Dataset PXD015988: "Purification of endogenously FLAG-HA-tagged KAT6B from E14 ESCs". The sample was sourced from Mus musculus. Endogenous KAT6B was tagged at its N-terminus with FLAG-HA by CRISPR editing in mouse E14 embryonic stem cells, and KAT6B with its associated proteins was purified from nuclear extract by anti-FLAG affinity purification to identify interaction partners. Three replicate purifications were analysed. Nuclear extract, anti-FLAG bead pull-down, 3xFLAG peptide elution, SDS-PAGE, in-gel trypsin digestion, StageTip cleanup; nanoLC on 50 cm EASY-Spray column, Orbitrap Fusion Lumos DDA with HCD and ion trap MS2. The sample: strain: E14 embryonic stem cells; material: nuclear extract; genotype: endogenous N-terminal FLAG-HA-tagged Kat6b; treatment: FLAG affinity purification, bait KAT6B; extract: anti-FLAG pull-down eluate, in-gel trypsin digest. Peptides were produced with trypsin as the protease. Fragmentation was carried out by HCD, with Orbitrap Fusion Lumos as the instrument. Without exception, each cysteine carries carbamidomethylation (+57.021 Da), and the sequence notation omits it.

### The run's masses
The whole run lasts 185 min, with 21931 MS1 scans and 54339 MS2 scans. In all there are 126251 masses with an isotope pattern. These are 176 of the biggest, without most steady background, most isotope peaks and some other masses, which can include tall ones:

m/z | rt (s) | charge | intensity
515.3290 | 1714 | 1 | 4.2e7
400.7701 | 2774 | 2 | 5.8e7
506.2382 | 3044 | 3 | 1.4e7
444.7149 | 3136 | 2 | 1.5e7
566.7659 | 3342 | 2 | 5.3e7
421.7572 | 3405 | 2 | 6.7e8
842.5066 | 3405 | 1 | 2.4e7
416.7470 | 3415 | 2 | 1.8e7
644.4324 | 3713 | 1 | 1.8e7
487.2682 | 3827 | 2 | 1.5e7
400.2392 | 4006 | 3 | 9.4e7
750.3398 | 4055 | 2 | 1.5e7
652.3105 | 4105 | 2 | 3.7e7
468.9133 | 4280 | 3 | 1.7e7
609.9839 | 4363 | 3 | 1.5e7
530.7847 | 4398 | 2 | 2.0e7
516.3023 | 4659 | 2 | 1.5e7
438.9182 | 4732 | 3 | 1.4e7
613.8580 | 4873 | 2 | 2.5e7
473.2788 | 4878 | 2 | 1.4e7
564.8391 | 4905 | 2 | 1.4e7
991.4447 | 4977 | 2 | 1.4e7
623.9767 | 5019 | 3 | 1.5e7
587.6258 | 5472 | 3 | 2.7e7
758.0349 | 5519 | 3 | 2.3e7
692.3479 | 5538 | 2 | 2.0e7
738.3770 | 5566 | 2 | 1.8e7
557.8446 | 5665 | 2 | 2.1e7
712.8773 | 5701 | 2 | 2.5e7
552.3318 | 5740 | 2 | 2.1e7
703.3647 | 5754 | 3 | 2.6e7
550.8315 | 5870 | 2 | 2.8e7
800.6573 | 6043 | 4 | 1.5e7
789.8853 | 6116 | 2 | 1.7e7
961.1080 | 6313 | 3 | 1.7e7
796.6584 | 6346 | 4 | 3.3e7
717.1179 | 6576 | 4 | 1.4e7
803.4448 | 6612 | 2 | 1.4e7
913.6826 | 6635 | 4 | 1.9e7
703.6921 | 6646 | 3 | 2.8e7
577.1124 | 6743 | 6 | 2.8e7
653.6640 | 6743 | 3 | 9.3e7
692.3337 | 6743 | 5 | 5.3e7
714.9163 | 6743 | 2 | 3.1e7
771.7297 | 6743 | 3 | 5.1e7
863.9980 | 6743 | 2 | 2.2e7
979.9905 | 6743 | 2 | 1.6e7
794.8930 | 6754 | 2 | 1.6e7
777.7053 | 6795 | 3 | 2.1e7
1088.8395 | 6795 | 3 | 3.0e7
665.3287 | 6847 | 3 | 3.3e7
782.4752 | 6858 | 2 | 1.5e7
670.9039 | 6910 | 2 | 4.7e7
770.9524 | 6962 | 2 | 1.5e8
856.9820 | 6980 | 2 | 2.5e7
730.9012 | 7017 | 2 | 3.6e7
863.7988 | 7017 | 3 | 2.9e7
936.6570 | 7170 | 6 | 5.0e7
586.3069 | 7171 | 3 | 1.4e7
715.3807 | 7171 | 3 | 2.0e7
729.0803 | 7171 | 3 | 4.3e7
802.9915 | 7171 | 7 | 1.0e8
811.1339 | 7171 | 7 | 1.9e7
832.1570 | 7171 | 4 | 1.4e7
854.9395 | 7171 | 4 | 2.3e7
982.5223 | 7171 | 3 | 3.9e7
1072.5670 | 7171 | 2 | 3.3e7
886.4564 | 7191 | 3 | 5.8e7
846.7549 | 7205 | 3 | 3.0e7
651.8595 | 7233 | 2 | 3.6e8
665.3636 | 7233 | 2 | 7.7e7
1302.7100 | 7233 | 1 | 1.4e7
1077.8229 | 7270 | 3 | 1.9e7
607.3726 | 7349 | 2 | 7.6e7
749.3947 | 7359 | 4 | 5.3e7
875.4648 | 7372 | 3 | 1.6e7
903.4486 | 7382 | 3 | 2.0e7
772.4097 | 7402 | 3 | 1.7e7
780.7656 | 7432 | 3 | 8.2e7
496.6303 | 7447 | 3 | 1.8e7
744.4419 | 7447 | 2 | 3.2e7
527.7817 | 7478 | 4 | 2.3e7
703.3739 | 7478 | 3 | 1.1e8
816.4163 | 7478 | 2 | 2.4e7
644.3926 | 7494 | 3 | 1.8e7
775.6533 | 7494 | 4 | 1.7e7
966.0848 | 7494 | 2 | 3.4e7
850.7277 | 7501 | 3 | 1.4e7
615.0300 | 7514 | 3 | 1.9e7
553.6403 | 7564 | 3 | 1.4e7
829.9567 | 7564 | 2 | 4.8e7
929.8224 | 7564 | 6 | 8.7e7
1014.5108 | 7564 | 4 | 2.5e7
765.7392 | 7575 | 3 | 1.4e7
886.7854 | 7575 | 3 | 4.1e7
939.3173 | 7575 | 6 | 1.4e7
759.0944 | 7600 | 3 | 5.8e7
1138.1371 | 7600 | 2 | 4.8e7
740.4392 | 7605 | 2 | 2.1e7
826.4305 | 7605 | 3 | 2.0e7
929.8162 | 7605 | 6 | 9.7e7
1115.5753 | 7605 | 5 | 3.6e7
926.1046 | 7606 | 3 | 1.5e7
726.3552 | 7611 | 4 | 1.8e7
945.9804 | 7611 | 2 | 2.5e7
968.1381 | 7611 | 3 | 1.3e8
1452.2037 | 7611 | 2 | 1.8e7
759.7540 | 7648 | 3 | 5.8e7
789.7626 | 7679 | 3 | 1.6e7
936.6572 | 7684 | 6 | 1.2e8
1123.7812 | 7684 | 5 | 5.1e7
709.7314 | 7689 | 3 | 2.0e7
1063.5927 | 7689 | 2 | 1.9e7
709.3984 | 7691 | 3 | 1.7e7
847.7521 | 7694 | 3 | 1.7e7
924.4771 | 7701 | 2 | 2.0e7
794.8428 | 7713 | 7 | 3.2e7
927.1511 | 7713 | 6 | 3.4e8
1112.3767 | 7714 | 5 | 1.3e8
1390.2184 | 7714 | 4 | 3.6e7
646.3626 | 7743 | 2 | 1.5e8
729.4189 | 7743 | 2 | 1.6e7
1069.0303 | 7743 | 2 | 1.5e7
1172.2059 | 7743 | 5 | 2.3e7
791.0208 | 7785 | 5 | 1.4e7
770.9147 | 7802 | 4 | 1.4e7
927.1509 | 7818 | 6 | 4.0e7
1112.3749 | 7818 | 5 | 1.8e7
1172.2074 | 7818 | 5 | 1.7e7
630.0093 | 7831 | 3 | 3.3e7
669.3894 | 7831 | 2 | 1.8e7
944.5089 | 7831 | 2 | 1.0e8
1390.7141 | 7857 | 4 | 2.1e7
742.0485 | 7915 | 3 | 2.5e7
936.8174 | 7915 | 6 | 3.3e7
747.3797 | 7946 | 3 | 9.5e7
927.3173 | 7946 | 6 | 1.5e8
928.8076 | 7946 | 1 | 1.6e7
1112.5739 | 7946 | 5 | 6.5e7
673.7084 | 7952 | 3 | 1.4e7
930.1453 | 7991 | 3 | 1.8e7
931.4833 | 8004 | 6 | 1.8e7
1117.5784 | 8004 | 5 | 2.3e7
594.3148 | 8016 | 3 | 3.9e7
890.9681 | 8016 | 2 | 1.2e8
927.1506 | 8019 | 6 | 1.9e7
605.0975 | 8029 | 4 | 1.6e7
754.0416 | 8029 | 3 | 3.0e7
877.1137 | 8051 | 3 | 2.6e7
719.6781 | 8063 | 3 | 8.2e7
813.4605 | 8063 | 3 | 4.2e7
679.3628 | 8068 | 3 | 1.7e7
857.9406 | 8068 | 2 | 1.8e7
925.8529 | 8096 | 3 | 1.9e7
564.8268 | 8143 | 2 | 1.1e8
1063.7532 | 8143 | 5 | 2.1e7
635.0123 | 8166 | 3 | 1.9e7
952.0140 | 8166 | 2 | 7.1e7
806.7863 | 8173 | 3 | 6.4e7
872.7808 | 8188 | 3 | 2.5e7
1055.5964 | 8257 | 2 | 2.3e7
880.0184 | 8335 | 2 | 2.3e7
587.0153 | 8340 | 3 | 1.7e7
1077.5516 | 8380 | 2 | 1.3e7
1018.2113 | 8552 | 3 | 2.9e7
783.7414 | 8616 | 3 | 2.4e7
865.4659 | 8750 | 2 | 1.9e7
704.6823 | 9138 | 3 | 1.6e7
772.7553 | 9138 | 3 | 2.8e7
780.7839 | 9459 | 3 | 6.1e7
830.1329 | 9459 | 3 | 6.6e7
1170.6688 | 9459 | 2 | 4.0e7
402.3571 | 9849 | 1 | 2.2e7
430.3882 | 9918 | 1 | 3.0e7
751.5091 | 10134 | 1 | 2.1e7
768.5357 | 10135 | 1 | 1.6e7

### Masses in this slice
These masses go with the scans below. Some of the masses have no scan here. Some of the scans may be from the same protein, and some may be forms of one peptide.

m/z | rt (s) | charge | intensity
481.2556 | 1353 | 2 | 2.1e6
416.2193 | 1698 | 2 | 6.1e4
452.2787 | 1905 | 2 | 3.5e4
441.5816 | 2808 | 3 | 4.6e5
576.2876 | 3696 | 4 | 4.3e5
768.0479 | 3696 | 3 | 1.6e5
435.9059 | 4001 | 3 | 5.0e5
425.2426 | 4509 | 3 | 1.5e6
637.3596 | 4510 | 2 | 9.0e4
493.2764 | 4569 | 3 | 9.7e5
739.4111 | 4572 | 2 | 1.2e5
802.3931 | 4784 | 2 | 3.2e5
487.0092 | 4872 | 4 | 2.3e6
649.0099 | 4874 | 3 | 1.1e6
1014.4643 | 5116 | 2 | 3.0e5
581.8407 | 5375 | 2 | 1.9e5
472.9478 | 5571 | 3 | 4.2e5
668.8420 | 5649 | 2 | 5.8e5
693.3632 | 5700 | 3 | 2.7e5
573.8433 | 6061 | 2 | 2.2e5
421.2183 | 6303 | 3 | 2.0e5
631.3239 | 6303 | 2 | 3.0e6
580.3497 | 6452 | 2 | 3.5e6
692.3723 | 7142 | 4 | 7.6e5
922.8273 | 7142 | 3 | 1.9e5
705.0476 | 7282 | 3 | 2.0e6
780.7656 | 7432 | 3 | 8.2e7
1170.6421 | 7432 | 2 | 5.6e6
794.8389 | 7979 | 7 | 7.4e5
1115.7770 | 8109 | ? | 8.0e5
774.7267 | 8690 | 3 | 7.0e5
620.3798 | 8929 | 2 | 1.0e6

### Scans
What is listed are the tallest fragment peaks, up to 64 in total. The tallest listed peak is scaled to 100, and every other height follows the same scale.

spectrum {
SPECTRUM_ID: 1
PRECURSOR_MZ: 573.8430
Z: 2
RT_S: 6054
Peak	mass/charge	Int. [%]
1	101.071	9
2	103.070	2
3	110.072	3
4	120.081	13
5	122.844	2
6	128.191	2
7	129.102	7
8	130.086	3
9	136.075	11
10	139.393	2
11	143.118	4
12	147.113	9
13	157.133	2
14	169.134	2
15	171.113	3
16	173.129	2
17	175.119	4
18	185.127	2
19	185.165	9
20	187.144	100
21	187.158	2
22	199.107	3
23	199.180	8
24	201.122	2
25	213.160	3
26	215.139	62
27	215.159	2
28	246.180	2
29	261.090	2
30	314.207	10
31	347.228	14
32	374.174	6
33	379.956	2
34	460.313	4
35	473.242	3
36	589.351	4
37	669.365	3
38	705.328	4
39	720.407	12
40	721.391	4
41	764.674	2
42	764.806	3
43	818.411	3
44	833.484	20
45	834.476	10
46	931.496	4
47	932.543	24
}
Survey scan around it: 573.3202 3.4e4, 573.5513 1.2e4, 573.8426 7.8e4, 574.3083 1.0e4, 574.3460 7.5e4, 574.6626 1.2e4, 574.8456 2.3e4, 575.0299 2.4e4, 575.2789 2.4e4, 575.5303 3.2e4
Best candidate: TLVLMEITVK - firm
Ions assigned:
y1: 147.113
y2: 246.180
y3: 347.228
y4: 460.313
y5: 589.351
y6: 720.407
y7: 833.484
y8: 932.543
b2: 215.139
b3: 314.207
y1-18: 129.102
y1-17: 130.086
b6-18: 669.365
a2: 187.144
internal TV-28: 173.129
internal LV-28: 185.165
internal TV: 201.122
internal LV: 213.160
internal ME: 261.090
internal LME: 374.174
internal VLME: 473.242

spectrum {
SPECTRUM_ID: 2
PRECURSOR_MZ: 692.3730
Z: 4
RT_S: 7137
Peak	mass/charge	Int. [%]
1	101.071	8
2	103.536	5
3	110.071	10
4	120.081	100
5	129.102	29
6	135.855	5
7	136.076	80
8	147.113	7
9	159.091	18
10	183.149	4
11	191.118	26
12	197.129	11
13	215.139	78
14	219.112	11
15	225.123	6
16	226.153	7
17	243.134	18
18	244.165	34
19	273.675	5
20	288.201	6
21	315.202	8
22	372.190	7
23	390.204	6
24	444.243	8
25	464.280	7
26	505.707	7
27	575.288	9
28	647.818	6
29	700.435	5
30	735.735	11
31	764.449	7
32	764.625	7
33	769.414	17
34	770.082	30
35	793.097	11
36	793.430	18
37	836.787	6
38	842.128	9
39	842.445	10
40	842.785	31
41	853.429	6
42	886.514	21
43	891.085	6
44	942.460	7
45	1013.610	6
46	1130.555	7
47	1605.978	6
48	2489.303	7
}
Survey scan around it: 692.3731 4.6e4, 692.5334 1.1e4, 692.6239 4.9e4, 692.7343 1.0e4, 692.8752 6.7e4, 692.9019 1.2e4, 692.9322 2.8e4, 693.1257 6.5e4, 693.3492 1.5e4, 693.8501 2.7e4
Best candidate: EIFATFTRPLALLYENSKLDEAPK - good
Ions assigned:
y1: 147.113
y2: 244.165
y3: 315.202
y4: 444.243
y10: 1130.555
y19^3+: 735.735
y20^3+: 769.414
y21^3+: 793.097
y22^3+: 842.128
b2: 243.134
b3: 390.204
y1-18: 129.102
y2-18: 226.153
b2-18: 225.123
b3-18: 372.190
a2: 215.139
internal FA-28: 191.118
internal FA: 219.112
Imm-F: 120.081
Imm-Y: 136.076
y21^3+ 13C: 793.430

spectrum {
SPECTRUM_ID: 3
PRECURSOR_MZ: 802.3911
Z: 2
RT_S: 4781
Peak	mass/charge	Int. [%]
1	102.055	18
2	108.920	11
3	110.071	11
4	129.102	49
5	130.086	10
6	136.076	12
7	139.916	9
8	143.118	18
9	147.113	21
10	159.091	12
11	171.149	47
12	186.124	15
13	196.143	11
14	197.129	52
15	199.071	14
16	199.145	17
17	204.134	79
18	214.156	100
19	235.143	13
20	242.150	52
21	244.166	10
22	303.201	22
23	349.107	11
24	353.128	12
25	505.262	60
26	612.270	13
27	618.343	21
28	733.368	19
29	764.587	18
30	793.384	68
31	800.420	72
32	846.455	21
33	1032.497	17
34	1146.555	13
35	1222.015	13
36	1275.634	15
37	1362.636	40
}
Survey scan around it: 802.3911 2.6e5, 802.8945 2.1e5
Best candidate: QLSENGELDISDVGK - firm
Ions assigned:
y1: 147.113
y2: 204.134
y3: 303.201
y5: 505.262
y6: 618.343
y7: 733.368
y8: 846.455
y11: 1146.555
y13: 1362.636
b2: 242.150
y1-18: 129.102
y1-17: 130.086
y2-18: 186.124
b6-17: 612.270
a2: 214.156
prec-18^2+: 793.384
Imm-E: 102.055

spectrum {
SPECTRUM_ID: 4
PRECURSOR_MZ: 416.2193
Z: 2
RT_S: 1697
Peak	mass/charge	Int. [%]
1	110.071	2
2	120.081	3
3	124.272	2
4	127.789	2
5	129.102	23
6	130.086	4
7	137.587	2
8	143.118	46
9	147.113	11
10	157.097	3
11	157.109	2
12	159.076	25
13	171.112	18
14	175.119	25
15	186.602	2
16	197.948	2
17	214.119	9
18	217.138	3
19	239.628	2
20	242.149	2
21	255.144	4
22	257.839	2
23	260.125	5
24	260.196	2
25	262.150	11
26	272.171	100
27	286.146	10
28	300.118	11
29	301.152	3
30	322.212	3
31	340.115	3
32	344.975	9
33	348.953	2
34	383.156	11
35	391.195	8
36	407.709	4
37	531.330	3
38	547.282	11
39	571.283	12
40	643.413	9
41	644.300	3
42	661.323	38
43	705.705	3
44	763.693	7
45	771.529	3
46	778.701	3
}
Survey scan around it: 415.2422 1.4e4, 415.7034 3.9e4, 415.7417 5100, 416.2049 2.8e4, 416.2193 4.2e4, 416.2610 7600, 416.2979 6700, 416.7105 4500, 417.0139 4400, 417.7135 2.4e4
Best candidate: AVNGVESR - firm
Ions assigned:
y1: 175.119
y2: 262.150
y3: 391.195
y5: 547.282
y6: 661.323
b2: 171.112
y1-18: 157.109
y6-17: 644.300
a2: 143.118
prec-17^2+: 407.709

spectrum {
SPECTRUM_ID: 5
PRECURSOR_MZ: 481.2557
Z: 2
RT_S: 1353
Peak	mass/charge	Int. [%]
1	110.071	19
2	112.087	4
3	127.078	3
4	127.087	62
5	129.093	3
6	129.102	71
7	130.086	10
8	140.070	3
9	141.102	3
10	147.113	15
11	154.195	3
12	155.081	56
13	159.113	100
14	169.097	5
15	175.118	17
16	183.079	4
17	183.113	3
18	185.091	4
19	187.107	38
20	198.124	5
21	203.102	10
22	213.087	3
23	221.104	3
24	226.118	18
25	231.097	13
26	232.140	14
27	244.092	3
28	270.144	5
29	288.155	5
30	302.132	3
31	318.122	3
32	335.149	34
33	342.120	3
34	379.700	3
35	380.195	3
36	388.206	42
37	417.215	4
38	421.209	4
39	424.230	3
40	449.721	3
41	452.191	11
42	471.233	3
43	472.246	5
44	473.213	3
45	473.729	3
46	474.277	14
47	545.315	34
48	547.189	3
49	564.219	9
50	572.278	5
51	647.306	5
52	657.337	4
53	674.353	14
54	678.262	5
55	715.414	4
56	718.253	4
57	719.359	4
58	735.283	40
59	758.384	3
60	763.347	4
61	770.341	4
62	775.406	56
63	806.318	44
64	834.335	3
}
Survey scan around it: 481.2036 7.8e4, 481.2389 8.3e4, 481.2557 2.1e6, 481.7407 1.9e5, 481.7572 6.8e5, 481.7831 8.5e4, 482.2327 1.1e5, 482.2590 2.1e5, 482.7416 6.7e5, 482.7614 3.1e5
Best candidate: SVTEAGNRK - firm
Ions assigned:
y1: 147.113
y4: 474.277
y5: 545.315
y6: 674.353
y7: 775.406
y7^2+: 388.206
b2: 187.107
b3: 288.155
y1-18: 129.102
y1-17: 130.086
y6-17: 657.337
y7-17: 758.384
b2-18: 169.097
b3-18: 270.144
a2: 159.113
prec-18^2+: 472.246
internal TEA: 302.132
Imm-R-17: 112.087
Probably co-isolated: GPAGNNDCR (2+, m/z 480.70): b2 155.081, y1 175.118, b3 226.118, y2 335.149, y4 564.219, y5 678.262, y6 735.283, y7 806.318

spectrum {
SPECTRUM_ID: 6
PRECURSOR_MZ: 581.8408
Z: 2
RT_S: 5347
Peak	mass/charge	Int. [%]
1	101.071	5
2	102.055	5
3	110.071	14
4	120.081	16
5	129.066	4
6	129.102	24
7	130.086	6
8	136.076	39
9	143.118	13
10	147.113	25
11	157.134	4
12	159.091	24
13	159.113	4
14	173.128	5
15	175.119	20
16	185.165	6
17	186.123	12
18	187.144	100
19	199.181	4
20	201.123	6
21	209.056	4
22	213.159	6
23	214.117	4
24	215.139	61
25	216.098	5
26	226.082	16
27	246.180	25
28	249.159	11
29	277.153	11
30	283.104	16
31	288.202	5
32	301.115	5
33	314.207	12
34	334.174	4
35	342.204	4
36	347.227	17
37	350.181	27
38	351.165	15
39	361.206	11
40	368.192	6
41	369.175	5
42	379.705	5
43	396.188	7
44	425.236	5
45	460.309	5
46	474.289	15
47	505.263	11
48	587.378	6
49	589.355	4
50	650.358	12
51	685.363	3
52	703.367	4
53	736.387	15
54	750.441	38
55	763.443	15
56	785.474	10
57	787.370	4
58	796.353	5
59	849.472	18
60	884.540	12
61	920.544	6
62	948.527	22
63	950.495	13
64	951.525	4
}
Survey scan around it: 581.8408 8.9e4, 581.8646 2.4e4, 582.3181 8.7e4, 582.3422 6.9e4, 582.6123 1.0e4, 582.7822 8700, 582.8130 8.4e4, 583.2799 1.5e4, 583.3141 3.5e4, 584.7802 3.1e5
Compared with scan 1, this peptide measures about 16.00 Da heavier. The peaks in common include scan 1's b2, b3, y1, y2, y3, y4 and y5. Moved by the same mass: scan 1's y6 to 736.387, y7 to 849.472, y8 to 948.527.
Best candidate: TLVLM[Oxidation]EITVK - firm
Ions assigned:
y1: 147.113
y2: 246.180
y3: 347.227
y4: 460.309
y5: 589.355
y6: 736.387
y7: 849.472
y7^2+: 425.236
y8: 948.527
b2: 215.139
b3: 314.207
b6: 703.367
y1-18: 129.102
y1-17: 130.086
y7-64: 785.474
y8-64: 884.540
b6-18: 685.363
a2: 187.144
Imm-E: 102.055

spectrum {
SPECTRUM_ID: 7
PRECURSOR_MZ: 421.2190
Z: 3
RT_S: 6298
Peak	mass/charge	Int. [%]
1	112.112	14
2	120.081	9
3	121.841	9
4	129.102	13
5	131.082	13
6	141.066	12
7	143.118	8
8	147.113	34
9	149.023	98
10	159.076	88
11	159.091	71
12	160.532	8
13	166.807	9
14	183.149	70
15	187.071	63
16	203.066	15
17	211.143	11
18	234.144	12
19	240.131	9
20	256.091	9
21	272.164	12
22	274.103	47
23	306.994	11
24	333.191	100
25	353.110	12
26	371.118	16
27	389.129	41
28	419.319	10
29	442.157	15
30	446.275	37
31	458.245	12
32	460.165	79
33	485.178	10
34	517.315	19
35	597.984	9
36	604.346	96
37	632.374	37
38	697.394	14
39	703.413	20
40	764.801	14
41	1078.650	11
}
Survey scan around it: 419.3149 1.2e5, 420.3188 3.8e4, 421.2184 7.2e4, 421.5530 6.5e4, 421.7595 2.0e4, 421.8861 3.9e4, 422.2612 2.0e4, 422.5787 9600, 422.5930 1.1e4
Best candidate: DASDAVVSAIWK - firm
Ions assigned:
y1: 147.113
y2: 333.191
y3: 446.275
y4: 517.315
y5: 604.346
y6: 703.413
b2: 187.071
b3: 274.103
b4: 389.129
b5: 460.165
y1-18: 129.102
b3-18: 256.091
b4-18: 371.118
b5-18: 442.157
a2: 159.076
internal SD: 203.066
Imm-W: 159.091

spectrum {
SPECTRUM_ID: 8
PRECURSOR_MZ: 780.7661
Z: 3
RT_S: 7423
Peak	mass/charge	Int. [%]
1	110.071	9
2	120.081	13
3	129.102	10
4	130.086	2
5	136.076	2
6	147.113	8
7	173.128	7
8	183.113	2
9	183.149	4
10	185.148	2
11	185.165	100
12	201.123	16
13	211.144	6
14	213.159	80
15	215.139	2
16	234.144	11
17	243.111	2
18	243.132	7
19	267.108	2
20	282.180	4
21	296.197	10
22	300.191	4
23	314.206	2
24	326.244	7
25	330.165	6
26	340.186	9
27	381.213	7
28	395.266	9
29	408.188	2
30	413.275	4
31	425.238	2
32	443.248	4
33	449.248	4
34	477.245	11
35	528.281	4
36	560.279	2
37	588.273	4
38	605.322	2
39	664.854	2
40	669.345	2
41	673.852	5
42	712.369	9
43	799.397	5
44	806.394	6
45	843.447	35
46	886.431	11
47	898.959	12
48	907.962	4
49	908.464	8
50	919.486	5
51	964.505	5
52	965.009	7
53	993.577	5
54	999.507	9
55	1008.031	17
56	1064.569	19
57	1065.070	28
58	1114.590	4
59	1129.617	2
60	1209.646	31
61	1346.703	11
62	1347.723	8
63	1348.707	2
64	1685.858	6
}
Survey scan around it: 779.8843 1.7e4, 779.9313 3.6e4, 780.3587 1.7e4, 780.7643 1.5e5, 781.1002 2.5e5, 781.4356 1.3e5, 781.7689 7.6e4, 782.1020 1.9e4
Best candidate: IVLSLEPLEHPLISSPSFFSK - firm
Ions assigned:
y1: 147.113
y2: 234.144
y3: 381.213
y4: 528.281
y6: 712.369
y7: 799.397
y8: 886.431
y9: 999.507
y11: 1209.646
y11^2+: 605.322
y12: 1346.703
y12^2+: 673.852
y15^2+: 843.447
y16^2+: 907.962
y17^2+: 964.505
y18^2+: 1008.031
y19^2+: 1064.569
b2: 213.159
b3: 326.244
b4: 413.275
y1-18: 129.102
y1-17: 130.086
y12-18^2+: 664.854
y16-18^2+: 898.959
b4-18: 395.266
a2: 185.165
internal LS-28: 173.128
internal LS-18: 183.113
internal PL-28: 183.149
internal LS: 201.123
internal PL: 211.144
internal LE-28: 215.139
internal LE: 243.132
internal EH: 267.108
internal VLS-18: 282.180
internal LSL-18: 296.197
internal VLS: 300.191
internal LSL: 314.206
internal SLE: 330.165
internal LEP: 340.186
internal LSLE: 443.248
internal PLEH: 477.245
Imm-H: 110.071
Imm-F: 120.081
y16^2+ 13C: 908.464
y17^2+ 13C: 965.009
y19^2+ 13C: 1065.070

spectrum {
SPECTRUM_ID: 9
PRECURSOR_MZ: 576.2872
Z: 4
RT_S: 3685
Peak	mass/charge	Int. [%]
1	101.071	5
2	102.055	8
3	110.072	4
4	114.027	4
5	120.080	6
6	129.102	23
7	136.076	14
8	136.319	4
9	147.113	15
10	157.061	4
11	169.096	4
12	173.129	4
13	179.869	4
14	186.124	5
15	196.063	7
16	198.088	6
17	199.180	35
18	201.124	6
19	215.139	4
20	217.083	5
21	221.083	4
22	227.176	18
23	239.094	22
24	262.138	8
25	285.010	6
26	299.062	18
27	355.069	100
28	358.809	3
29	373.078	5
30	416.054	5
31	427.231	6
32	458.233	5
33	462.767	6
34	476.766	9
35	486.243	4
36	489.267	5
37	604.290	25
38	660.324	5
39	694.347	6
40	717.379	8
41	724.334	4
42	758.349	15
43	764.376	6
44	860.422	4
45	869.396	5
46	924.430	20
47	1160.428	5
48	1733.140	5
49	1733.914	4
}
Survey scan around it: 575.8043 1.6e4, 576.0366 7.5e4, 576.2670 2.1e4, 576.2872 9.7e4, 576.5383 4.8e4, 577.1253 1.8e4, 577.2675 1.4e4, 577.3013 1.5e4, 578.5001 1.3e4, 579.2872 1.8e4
Best candidate: RKPDLENVSSEGGGGTLDNLDK picked at isotope +1 - good
Ions assigned:
y1: 147.113
y2: 262.138
y4: 489.267
y5: 604.290
y6: 717.379
b7^2+: 427.231
b8^2+: 476.766
y1-18: 129.102
y9-17^2+: 458.233
y10-18^2+: 486.243
Imm-E: 102.055

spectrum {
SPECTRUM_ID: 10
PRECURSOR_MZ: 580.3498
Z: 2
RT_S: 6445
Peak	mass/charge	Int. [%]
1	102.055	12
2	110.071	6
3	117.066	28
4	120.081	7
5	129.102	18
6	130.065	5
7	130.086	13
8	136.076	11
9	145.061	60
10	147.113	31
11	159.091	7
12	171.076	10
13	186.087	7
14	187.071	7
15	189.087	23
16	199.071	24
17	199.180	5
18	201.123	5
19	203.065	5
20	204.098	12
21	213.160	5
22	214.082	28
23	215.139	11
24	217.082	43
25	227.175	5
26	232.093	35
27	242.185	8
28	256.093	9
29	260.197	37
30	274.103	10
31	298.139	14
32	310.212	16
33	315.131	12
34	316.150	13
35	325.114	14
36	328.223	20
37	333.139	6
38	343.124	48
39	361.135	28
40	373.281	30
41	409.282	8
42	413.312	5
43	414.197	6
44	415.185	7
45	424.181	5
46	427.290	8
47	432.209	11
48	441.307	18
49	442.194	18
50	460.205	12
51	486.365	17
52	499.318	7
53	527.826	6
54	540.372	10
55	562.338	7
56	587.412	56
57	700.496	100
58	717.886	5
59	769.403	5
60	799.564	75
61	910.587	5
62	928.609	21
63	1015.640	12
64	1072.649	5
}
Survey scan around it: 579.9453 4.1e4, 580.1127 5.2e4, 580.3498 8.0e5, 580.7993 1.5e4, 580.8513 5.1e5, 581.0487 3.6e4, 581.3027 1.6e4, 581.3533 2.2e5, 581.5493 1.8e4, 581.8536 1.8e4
Best candidate: SGSEVLTLLLK - firm
Ions assigned:
y1: 147.113
y2: 260.197
y3: 373.281
y4: 486.365
y5: 587.412
y6: 700.496
y7: 799.564
y8: 928.609
y9: 1015.640
b2: 145.061
b3: 232.093
b4: 361.135
b5: 460.205
y1-18: 129.102
y1-17: 130.086
y2-18: 242.185
y9-18^2+: 499.318
y10-18^2+: 527.826
b3-18: 214.082
b4-18: 343.124
b5-18: 442.194
b8-18: 769.403
a2: 117.066
a3: 204.098
a4: 333.139
a5: 432.209
internal SE-28: 189.087
internal SE-18: 199.071
internal LL-28: 199.180
internal VL: 213.160
internal LT: 215.139
internal SE: 217.082
internal LL: 227.175
internal GSE-18: 256.093
internal GSE: 274.103
internal SEV-18: 298.139
internal LTL-18: 310.212
internal SEV: 316.150
internal LTL: 328.223
internal VLTL: 427.290
internal LTLL: 441.307
Imm-E: 102.055

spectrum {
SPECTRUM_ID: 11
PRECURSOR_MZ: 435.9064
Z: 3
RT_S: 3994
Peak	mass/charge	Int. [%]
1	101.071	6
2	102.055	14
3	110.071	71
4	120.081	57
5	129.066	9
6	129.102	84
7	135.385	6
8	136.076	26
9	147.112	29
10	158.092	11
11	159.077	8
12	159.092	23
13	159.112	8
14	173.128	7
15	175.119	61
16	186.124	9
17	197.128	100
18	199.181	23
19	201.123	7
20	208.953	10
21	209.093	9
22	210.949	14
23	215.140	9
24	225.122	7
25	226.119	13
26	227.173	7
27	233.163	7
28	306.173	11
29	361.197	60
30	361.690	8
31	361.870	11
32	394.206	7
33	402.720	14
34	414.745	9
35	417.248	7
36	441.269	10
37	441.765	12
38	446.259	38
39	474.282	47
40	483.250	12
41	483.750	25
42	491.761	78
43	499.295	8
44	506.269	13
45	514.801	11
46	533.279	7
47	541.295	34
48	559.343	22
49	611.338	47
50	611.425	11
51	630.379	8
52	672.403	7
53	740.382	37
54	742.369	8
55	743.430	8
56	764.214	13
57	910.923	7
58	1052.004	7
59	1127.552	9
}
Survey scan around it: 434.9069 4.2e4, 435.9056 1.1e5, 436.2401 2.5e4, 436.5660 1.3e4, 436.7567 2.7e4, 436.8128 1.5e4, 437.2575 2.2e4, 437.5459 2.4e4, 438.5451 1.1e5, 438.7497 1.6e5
Best candidate: [Gln->pyro-Glu]-QLVNKEHLWR - firm
Ions assigned:
y1: 175.119
y2: 361.197
y3: 474.282
y4: 611.338
y4^2+: 306.173
y5: 740.382
y7^2+: 491.761
y8^2+: 541.295
b2: 225.122
y1-17: 158.092
y5-18^2+: 361.690
y7-17^2+: 483.250
a2: 197.128
Imm-Q: 101.071
Imm-E: 102.055
Imm-H: 110.071
Imm-W: 159.092

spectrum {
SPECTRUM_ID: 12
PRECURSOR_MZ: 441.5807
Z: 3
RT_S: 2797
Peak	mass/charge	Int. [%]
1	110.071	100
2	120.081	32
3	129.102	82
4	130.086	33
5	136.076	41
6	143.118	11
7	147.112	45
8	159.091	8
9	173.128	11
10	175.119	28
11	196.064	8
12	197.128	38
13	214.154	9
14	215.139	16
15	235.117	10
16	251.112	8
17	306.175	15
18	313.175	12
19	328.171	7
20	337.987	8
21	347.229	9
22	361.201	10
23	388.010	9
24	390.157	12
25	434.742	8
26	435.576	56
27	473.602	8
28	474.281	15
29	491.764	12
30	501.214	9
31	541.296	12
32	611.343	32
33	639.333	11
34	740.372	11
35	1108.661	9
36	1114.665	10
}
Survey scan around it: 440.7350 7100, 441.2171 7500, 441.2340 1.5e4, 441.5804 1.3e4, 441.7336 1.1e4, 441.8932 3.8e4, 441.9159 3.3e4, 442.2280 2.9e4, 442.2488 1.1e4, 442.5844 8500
Relative to scan 11, this peptide measures about 17.02 Da heavier. The peaks in common include that scan's y1, y2, y3, y4, y4^2+, y5, y7^2+ and y8^2+.
Best candidate: QLVNKEHLWR - firm
Ions assigned:
y1: 175.119
y2: 361.201
y3: 474.281
y4: 611.343
y4^2+: 306.175
y5: 740.372
y6^2+: 434.742
y7^2+: 491.764
y8^2+: 541.296
a2: 214.154
prec-18^3+: 435.576
Imm-H: 110.071
Imm-W: 159.091

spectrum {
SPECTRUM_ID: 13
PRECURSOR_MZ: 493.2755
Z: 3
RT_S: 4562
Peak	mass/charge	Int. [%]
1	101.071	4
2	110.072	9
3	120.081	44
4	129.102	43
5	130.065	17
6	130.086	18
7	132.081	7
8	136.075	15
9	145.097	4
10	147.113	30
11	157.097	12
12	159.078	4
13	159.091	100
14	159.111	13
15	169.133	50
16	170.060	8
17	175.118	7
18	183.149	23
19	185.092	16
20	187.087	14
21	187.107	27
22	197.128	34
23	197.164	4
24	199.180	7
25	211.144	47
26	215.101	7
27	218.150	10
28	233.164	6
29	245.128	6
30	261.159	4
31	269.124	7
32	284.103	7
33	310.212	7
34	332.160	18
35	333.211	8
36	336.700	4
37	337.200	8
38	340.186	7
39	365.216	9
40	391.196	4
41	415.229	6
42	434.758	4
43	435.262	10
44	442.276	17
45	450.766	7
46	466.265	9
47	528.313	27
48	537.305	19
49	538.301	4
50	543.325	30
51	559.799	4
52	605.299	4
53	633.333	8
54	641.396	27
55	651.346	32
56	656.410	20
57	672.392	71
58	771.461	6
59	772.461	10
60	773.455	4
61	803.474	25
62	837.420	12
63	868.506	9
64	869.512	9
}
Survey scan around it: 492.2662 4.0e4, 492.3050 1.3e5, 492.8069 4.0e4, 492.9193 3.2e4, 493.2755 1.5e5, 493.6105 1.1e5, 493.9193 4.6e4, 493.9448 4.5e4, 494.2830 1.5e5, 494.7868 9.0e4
Best candidate: KQSALLWNATFAK - firm
Ions assigned:
y1: 147.113
y2: 218.150
y3: 365.216
y4: 466.265
y5: 537.305
y6: 651.346
y7: 837.420
b4: 415.229
b5: 528.313
b6: 641.396
y1-18: 129.102
y1-17: 130.086
y6-18: 633.333
b2-18^2+: 120.081
internal ATFA: 391.196
Imm-Q: 101.071
Imm-W: 159.091

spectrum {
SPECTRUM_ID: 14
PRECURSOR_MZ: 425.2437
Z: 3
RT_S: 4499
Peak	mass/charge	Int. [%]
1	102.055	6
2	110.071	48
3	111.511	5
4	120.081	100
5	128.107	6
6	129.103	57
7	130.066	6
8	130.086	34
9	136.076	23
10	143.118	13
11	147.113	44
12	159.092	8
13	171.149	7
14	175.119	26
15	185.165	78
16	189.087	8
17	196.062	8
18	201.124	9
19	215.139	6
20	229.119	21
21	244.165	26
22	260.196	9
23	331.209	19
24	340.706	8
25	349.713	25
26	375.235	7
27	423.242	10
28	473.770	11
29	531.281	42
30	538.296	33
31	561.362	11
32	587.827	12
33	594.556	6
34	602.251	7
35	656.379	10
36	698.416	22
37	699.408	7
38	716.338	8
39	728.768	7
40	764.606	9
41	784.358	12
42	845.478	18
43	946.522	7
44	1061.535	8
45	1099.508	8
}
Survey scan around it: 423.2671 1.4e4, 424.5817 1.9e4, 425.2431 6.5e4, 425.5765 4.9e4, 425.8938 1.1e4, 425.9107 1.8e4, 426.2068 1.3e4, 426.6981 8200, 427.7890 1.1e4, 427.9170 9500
Best candidate: VIDTFHTLSLK - firm
Ions assigned:
y1: 147.113
y2: 260.196
y5: 561.362
y6: 698.416
y6^2+: 349.713
y7: 845.478
y7^2+: 423.242
y8: 946.522
y8^2+: 473.770
y9^2+: 531.281
y10^2+: 587.827
y1-18: 129.103
y1-17: 130.086
y6-18^2+: 340.706
a2: 185.165
internal LS: 201.124
internal TL: 215.139
internal ID: 229.119
Imm-H: 110.071
Imm-F: 120.081

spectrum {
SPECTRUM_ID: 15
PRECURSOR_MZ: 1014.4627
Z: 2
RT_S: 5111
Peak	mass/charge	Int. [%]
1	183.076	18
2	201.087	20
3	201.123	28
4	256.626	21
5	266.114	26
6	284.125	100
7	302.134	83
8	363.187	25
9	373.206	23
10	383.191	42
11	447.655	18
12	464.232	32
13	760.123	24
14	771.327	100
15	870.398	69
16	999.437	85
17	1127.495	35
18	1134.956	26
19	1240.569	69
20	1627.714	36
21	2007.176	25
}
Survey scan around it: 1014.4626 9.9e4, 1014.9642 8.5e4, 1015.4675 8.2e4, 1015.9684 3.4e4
Best candidate: EATVGNDTLQEVCFTSEK - firm
Ions assigned:
y3: 363.187
y4: 464.232
y6: 771.327
y7: 870.398
y8: 999.437
y9: 1127.495
y10: 1240.569
y14: 1627.714
b2: 201.087
b3: 302.134
b2-18: 183.076
b3-18: 284.125
b4-18: 383.191
internal TV: 201.123

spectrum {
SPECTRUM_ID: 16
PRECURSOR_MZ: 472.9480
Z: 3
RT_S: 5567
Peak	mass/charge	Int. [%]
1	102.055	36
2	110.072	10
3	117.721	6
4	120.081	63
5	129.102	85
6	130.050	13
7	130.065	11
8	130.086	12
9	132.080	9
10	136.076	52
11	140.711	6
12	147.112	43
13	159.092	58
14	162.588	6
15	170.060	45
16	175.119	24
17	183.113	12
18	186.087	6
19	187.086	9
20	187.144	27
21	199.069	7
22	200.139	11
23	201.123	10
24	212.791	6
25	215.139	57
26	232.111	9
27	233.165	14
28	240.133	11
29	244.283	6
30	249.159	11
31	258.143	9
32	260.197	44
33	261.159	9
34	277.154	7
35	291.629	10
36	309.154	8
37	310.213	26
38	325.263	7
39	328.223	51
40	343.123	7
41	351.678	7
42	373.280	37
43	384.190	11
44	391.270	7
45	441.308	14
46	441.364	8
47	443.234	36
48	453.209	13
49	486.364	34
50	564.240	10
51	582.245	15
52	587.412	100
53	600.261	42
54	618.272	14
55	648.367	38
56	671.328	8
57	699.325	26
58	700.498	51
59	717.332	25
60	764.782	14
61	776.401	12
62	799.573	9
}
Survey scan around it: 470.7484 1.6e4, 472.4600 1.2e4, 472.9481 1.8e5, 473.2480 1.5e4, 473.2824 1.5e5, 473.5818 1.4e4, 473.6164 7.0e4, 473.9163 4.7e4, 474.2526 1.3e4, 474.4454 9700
Relative to scan 10, this peptide measures about 257.14 Da heavier. Shared peaks include scan 10's y1, y2, y3, y4, y5 and y6. Shifted by that mass: that scan's b4 to 618.272 (b6 here).
Best candidate: EKSGSEVLTLLLK - firm
Ions assigned:
y1: 147.112
y2: 260.197
y3: 373.280
y3^2+: 187.144
y4: 486.364
y5: 587.412
y6: 700.498
b2: 258.143
b6: 618.272
y1-18: 129.102
y1-17: 130.086
b2-18: 240.133
b4-18: 384.190
b6-18: 600.261
b7-18: 699.325
a1: 102.055
internal LTL-18: 310.213
internal LTL: 328.223
internal LTLL: 441.308

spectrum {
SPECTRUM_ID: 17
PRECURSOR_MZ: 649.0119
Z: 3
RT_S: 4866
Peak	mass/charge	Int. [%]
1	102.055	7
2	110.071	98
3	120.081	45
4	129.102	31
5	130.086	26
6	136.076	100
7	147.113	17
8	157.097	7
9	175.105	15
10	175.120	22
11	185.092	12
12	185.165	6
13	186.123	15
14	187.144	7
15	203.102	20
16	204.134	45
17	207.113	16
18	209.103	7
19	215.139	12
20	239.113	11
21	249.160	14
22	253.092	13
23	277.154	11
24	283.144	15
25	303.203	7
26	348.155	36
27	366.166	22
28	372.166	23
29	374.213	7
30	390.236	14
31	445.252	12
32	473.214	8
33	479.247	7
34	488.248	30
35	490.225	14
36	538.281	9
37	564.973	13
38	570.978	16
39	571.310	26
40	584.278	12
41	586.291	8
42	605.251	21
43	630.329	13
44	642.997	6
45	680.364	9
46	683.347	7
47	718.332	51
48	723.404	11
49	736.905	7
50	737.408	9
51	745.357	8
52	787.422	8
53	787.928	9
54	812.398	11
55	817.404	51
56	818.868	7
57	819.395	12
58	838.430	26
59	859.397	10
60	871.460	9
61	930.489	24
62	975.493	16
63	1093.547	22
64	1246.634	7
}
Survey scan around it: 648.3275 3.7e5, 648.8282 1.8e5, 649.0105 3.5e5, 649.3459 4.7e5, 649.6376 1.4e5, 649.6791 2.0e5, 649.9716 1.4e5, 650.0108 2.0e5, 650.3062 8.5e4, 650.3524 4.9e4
Best candidate: YAHTLITAVHDSFVSVGK - firm
Ions assigned:
y1: 147.113
y2: 204.134
y3: 303.203
y4: 390.236
y7: 723.404
y8: 838.430
y9: 975.493
y9^2+: 488.248
y12: 1246.634
y13^2+: 680.364
y14^2+: 736.905
y15^2+: 787.422
y16^3+: 570.978
b3: 372.166
b4: 473.214
b5: 586.291
b8: 871.460
y1-18: 129.102
y1-17: 130.086
y2-18: 186.123
y9-18^2+: 479.247
a2: 207.113
prec-18^3+: 642.997
internal VG: 157.097
internal TL-28: 187.144
internal AH: 209.103
internal TL: 215.139
internal HT: 239.113
internal HD: 253.092
Imm-H: 110.071
Imm-F: 120.081
Imm-Y: 136.076
y16^3+ 13C: 571.310
y14^2+ 13C: 737.408
y15^2+ 13C: 787.928
Probably co-isolated: TTYLVLDEADR (2+, m/z 648.33): y1 175.120, b2 203.102, b3 366.166, y4 490.225, y5 605.251, y6 718.332, y7 817.404, y8 930.489, y9 1093.547

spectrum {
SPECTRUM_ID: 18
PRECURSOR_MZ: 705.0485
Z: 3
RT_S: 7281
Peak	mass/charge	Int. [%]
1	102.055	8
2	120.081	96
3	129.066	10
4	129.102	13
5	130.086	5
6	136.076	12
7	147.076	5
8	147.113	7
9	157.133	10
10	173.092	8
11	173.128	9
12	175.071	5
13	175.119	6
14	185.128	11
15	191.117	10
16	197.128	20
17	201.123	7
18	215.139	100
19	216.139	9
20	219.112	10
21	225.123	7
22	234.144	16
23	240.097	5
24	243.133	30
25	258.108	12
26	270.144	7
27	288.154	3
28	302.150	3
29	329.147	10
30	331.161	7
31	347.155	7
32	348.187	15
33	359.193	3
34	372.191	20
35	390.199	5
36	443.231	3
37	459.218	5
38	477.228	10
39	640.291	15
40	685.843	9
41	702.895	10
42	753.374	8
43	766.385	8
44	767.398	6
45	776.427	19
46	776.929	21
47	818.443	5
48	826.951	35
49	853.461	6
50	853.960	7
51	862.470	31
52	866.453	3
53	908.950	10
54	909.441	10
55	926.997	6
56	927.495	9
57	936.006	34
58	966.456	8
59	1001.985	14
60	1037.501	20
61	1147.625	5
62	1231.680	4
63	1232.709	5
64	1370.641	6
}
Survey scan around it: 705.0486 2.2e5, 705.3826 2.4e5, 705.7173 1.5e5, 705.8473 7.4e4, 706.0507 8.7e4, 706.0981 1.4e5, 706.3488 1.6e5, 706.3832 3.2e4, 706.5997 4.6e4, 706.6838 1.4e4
Relative to scan 2, the neutral mass is about 653.34 Da lighter. Recurring here: that scan's b2, b3 and y1.
Best candidate: EIFATFTRPLALLYENSK - firm
Ions assigned:
y1: 147.113
y2: 234.144
y3: 348.187
y4: 477.228
y5: 640.291
y6: 753.374
y7: 866.453
y10: 1147.625
y12^2+: 702.895
y13^2+: 776.427
y14^2+: 826.951
y15^2+: 862.470
y16^2+: 936.006
b2: 243.133
b3: 390.199
y1-18: 129.102
y1-17: 130.086
y3-17: 331.161
y4-18: 459.218
y14-17^2+: 818.443
y15-18^2+: 853.461
y15-17^2+: 853.960
y16-18^2+: 926.997
y16-17^2+: 927.495
b2-18: 225.123
b3-18: 372.191
b4-18: 443.231
a1: 102.055
a2: 215.139
internal LA-28: 157.133
internal AT: 173.092
internal LA: 185.128
internal FA-28: 191.117
internal FA: 219.112
Imm-F: 120.081
Imm-Y: 136.076
y13^2+ 13C: 776.929

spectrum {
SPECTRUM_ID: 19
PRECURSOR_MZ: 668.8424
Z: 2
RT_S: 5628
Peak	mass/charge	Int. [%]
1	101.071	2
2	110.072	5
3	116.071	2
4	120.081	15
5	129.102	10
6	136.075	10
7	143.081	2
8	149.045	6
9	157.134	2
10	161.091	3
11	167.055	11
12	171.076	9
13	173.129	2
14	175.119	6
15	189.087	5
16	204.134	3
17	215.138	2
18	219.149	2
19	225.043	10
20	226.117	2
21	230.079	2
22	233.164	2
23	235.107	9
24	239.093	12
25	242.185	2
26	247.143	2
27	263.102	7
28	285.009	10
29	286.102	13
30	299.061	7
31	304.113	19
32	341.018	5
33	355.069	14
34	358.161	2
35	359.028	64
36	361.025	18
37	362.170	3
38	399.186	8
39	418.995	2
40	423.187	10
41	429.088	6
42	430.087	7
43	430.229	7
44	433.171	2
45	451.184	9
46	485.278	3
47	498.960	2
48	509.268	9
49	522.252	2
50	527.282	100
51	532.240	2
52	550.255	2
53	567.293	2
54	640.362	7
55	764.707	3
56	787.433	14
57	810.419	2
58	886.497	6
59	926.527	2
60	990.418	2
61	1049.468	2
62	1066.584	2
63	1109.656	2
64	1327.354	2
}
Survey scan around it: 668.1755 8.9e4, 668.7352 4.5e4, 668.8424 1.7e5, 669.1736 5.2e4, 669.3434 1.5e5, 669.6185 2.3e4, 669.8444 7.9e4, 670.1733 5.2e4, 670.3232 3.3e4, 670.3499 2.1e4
Best candidate: STDFVFIPPEGK - firm
Ions assigned:
y2: 204.134
y4: 430.229
y5: 527.282
y6: 640.362
y7: 787.433
y8: 886.497
b2: 189.087
b3: 304.113
b4: 451.184
b5: 550.255
y1-18: 129.102
y5-18: 509.268
b2-18: 171.076
b3-18: 286.102
b4-18: 433.171
b5-18: 532.240
a2: 161.091
a4: 423.187
a5: 522.252
internal FV-28: 219.149
internal DF-28: 235.107
internal FV: 247.143
internal DF: 263.102
internal DFV: 362.170
Imm-F: 120.081

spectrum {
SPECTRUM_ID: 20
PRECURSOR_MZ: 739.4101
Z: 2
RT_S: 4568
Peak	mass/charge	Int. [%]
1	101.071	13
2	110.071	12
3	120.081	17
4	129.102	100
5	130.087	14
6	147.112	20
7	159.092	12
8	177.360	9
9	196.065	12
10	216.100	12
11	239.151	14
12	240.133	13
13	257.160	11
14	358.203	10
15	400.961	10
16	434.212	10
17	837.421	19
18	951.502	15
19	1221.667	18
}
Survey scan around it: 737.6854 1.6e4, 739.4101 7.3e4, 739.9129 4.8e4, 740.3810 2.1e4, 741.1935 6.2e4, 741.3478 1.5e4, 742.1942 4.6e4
Best candidate: KQSALLWNATFAK - good
Ions assigned:
y1: 147.112
y7: 837.421
y11: 1221.667
b2: 257.160
y1-18: 129.102
y1-17: 130.087
b2-18: 239.151
b2-17: 240.133
Imm-Q: 101.071
Imm-F: 120.081
Imm-W: 159.092

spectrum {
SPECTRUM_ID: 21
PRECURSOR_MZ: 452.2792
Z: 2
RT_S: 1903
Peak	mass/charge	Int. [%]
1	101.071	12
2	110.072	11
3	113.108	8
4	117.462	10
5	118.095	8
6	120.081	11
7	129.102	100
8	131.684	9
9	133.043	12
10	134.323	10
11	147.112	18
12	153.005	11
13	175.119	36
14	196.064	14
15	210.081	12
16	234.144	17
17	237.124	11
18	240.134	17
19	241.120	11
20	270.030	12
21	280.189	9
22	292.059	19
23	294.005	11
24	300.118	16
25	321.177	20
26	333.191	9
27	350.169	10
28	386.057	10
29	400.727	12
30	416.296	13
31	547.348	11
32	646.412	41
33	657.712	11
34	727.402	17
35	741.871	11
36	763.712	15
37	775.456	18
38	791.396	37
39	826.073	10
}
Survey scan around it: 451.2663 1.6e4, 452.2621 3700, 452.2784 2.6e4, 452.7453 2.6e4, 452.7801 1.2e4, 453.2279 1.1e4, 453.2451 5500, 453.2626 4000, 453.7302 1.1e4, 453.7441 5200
Best candidate: KEVLISSK - firm
Ions assigned:
y1: 147.112
y2: 234.144
y3: 321.177
y5: 547.348
y6: 646.412
y7: 775.456
y1-18: 129.102
b2-18: 240.134
b2-17: 241.120

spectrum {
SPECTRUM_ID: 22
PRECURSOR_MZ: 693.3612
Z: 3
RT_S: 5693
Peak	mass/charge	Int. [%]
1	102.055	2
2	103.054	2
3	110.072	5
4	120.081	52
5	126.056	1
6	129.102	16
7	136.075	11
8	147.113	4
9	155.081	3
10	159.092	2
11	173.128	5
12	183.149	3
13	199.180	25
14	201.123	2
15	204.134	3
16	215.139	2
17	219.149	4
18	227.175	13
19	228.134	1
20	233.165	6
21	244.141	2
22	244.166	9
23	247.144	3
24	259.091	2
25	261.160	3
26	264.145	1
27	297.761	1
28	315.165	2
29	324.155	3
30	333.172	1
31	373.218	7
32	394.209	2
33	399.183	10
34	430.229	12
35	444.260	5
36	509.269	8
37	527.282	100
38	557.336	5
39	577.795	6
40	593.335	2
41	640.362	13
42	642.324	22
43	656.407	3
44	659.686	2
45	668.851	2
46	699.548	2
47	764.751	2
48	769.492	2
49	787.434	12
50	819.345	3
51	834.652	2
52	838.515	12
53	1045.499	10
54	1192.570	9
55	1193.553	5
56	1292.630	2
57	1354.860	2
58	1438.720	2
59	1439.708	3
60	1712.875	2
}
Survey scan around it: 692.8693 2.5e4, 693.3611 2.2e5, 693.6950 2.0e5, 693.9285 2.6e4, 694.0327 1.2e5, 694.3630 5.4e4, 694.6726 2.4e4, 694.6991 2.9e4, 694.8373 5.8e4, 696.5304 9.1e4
Compared with scan 19, the neutral mass is about 741.39 Da heavier. The peaks in common include scan 19's y2, y4, y5, y6 and y7. Shifted by that mass: scan 19's b3 to 1045.499 (b9 here), b4 to 1192.570 (b10 here).
Best candidate: LLEEEKSTDFVFIPPEGK - firm
Ions assigned:
y1: 147.113
y2: 204.134
y3: 333.172
y4: 430.229
y5: 527.282
y5^2+: 264.145
y6: 640.362
y7: 787.434
b2: 227.175
b9: 1045.499
b10: 1192.570
b12: 1438.720
y1-18: 129.102
y3-18: 315.165
y5-18: 509.269
a2: 199.180
internal FV-28: 219.149
internal FI-28: 233.165
internal FV: 247.144
internal EE: 259.091
internal FI: 261.160
internal PPE: 324.155
internal FVF: 394.209
Imm-E: 102.055
Imm-F: 120.081

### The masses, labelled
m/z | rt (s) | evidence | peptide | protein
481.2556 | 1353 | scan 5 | SVTEAGNRK | Rif1
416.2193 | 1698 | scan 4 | AVNGVESR | Rif1
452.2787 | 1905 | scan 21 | KEVLISSK | Rif1
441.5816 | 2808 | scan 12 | QLVNKEHLWR | Rif1
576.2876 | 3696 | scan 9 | RKPDLENVSSEGGGGTLDNLDK picked at isotope +1 | Rif1
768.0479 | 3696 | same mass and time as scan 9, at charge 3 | RKPDLENVSSEGGGGTLDNLDK picked at isotope +1 | Rif1
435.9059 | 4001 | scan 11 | [Gln->pyro-Glu]-QLVNKEHLWR | Rif1
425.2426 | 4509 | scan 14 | VIDTFHTLSLK | Rif1
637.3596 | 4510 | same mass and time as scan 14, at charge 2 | VIDTFHTLSLK | Rif1
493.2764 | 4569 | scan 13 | KQSALLWNATFAK | Rif1
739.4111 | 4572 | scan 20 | KQSALLWNATFAK | Rif1
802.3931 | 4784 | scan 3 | QLSENGELDISDVGK | Rif1
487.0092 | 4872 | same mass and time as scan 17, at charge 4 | YAHTLITAVHDSFVSVGK | Rif1
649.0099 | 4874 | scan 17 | YAHTLITAVHDSFVSVGK | Rif1
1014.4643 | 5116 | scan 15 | EATVGNDTLQEVCFTSEK | Rif1
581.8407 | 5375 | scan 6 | TLVLM[Oxidation]EITVK | Rif1
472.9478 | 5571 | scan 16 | EKSGSEVLTLLLK | Rif1
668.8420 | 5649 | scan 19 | STDFVFIPPEGK | Rif1
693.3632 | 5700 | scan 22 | LLEEEKSTDFVFIPPEGK | Rif1
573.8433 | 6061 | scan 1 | TLVLMEITVK | Rif1
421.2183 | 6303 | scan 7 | DASDAVVSAIWK | Rif1
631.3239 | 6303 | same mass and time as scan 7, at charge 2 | DASDAVVSAIWK | Rif1
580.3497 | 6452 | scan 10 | SGSEVLTLLLK | Rif1
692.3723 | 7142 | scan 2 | EIFATFTRPLALLYENSKLDEAPK | Rif1
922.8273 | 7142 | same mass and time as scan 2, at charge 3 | EIFATFTRPLALLYENSKLDEAPK | Rif1
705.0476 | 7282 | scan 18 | EIFATFTRPLALLYENSK | Rif1
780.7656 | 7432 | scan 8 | IVLSLEPLEHPLISSPSFFSK | Rif1
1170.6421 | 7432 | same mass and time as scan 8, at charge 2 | IVLSLEPLEHPLISSPSFFSK | Rif1
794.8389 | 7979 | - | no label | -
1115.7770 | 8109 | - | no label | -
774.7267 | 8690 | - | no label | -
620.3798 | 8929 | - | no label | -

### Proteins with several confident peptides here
- Scans 1, 2, 3, 4, 5, 6, 7, 8, 9, 10, 11, 12, 13, 14, 15, 16, 17, 18, 19, 20, 21 and 22: 19 peptides of Telomere-associated protein RIF1 (Rif1, Q6PR54). These scans cover residues 449-499, 507-528, 544-553, 635-644, 807-817, 850-873, 926-938, 1037-1054, 1170-1177, 1489-1510, 1845-1859, 2053-2070 and 2331-2338 of its 2419 residues.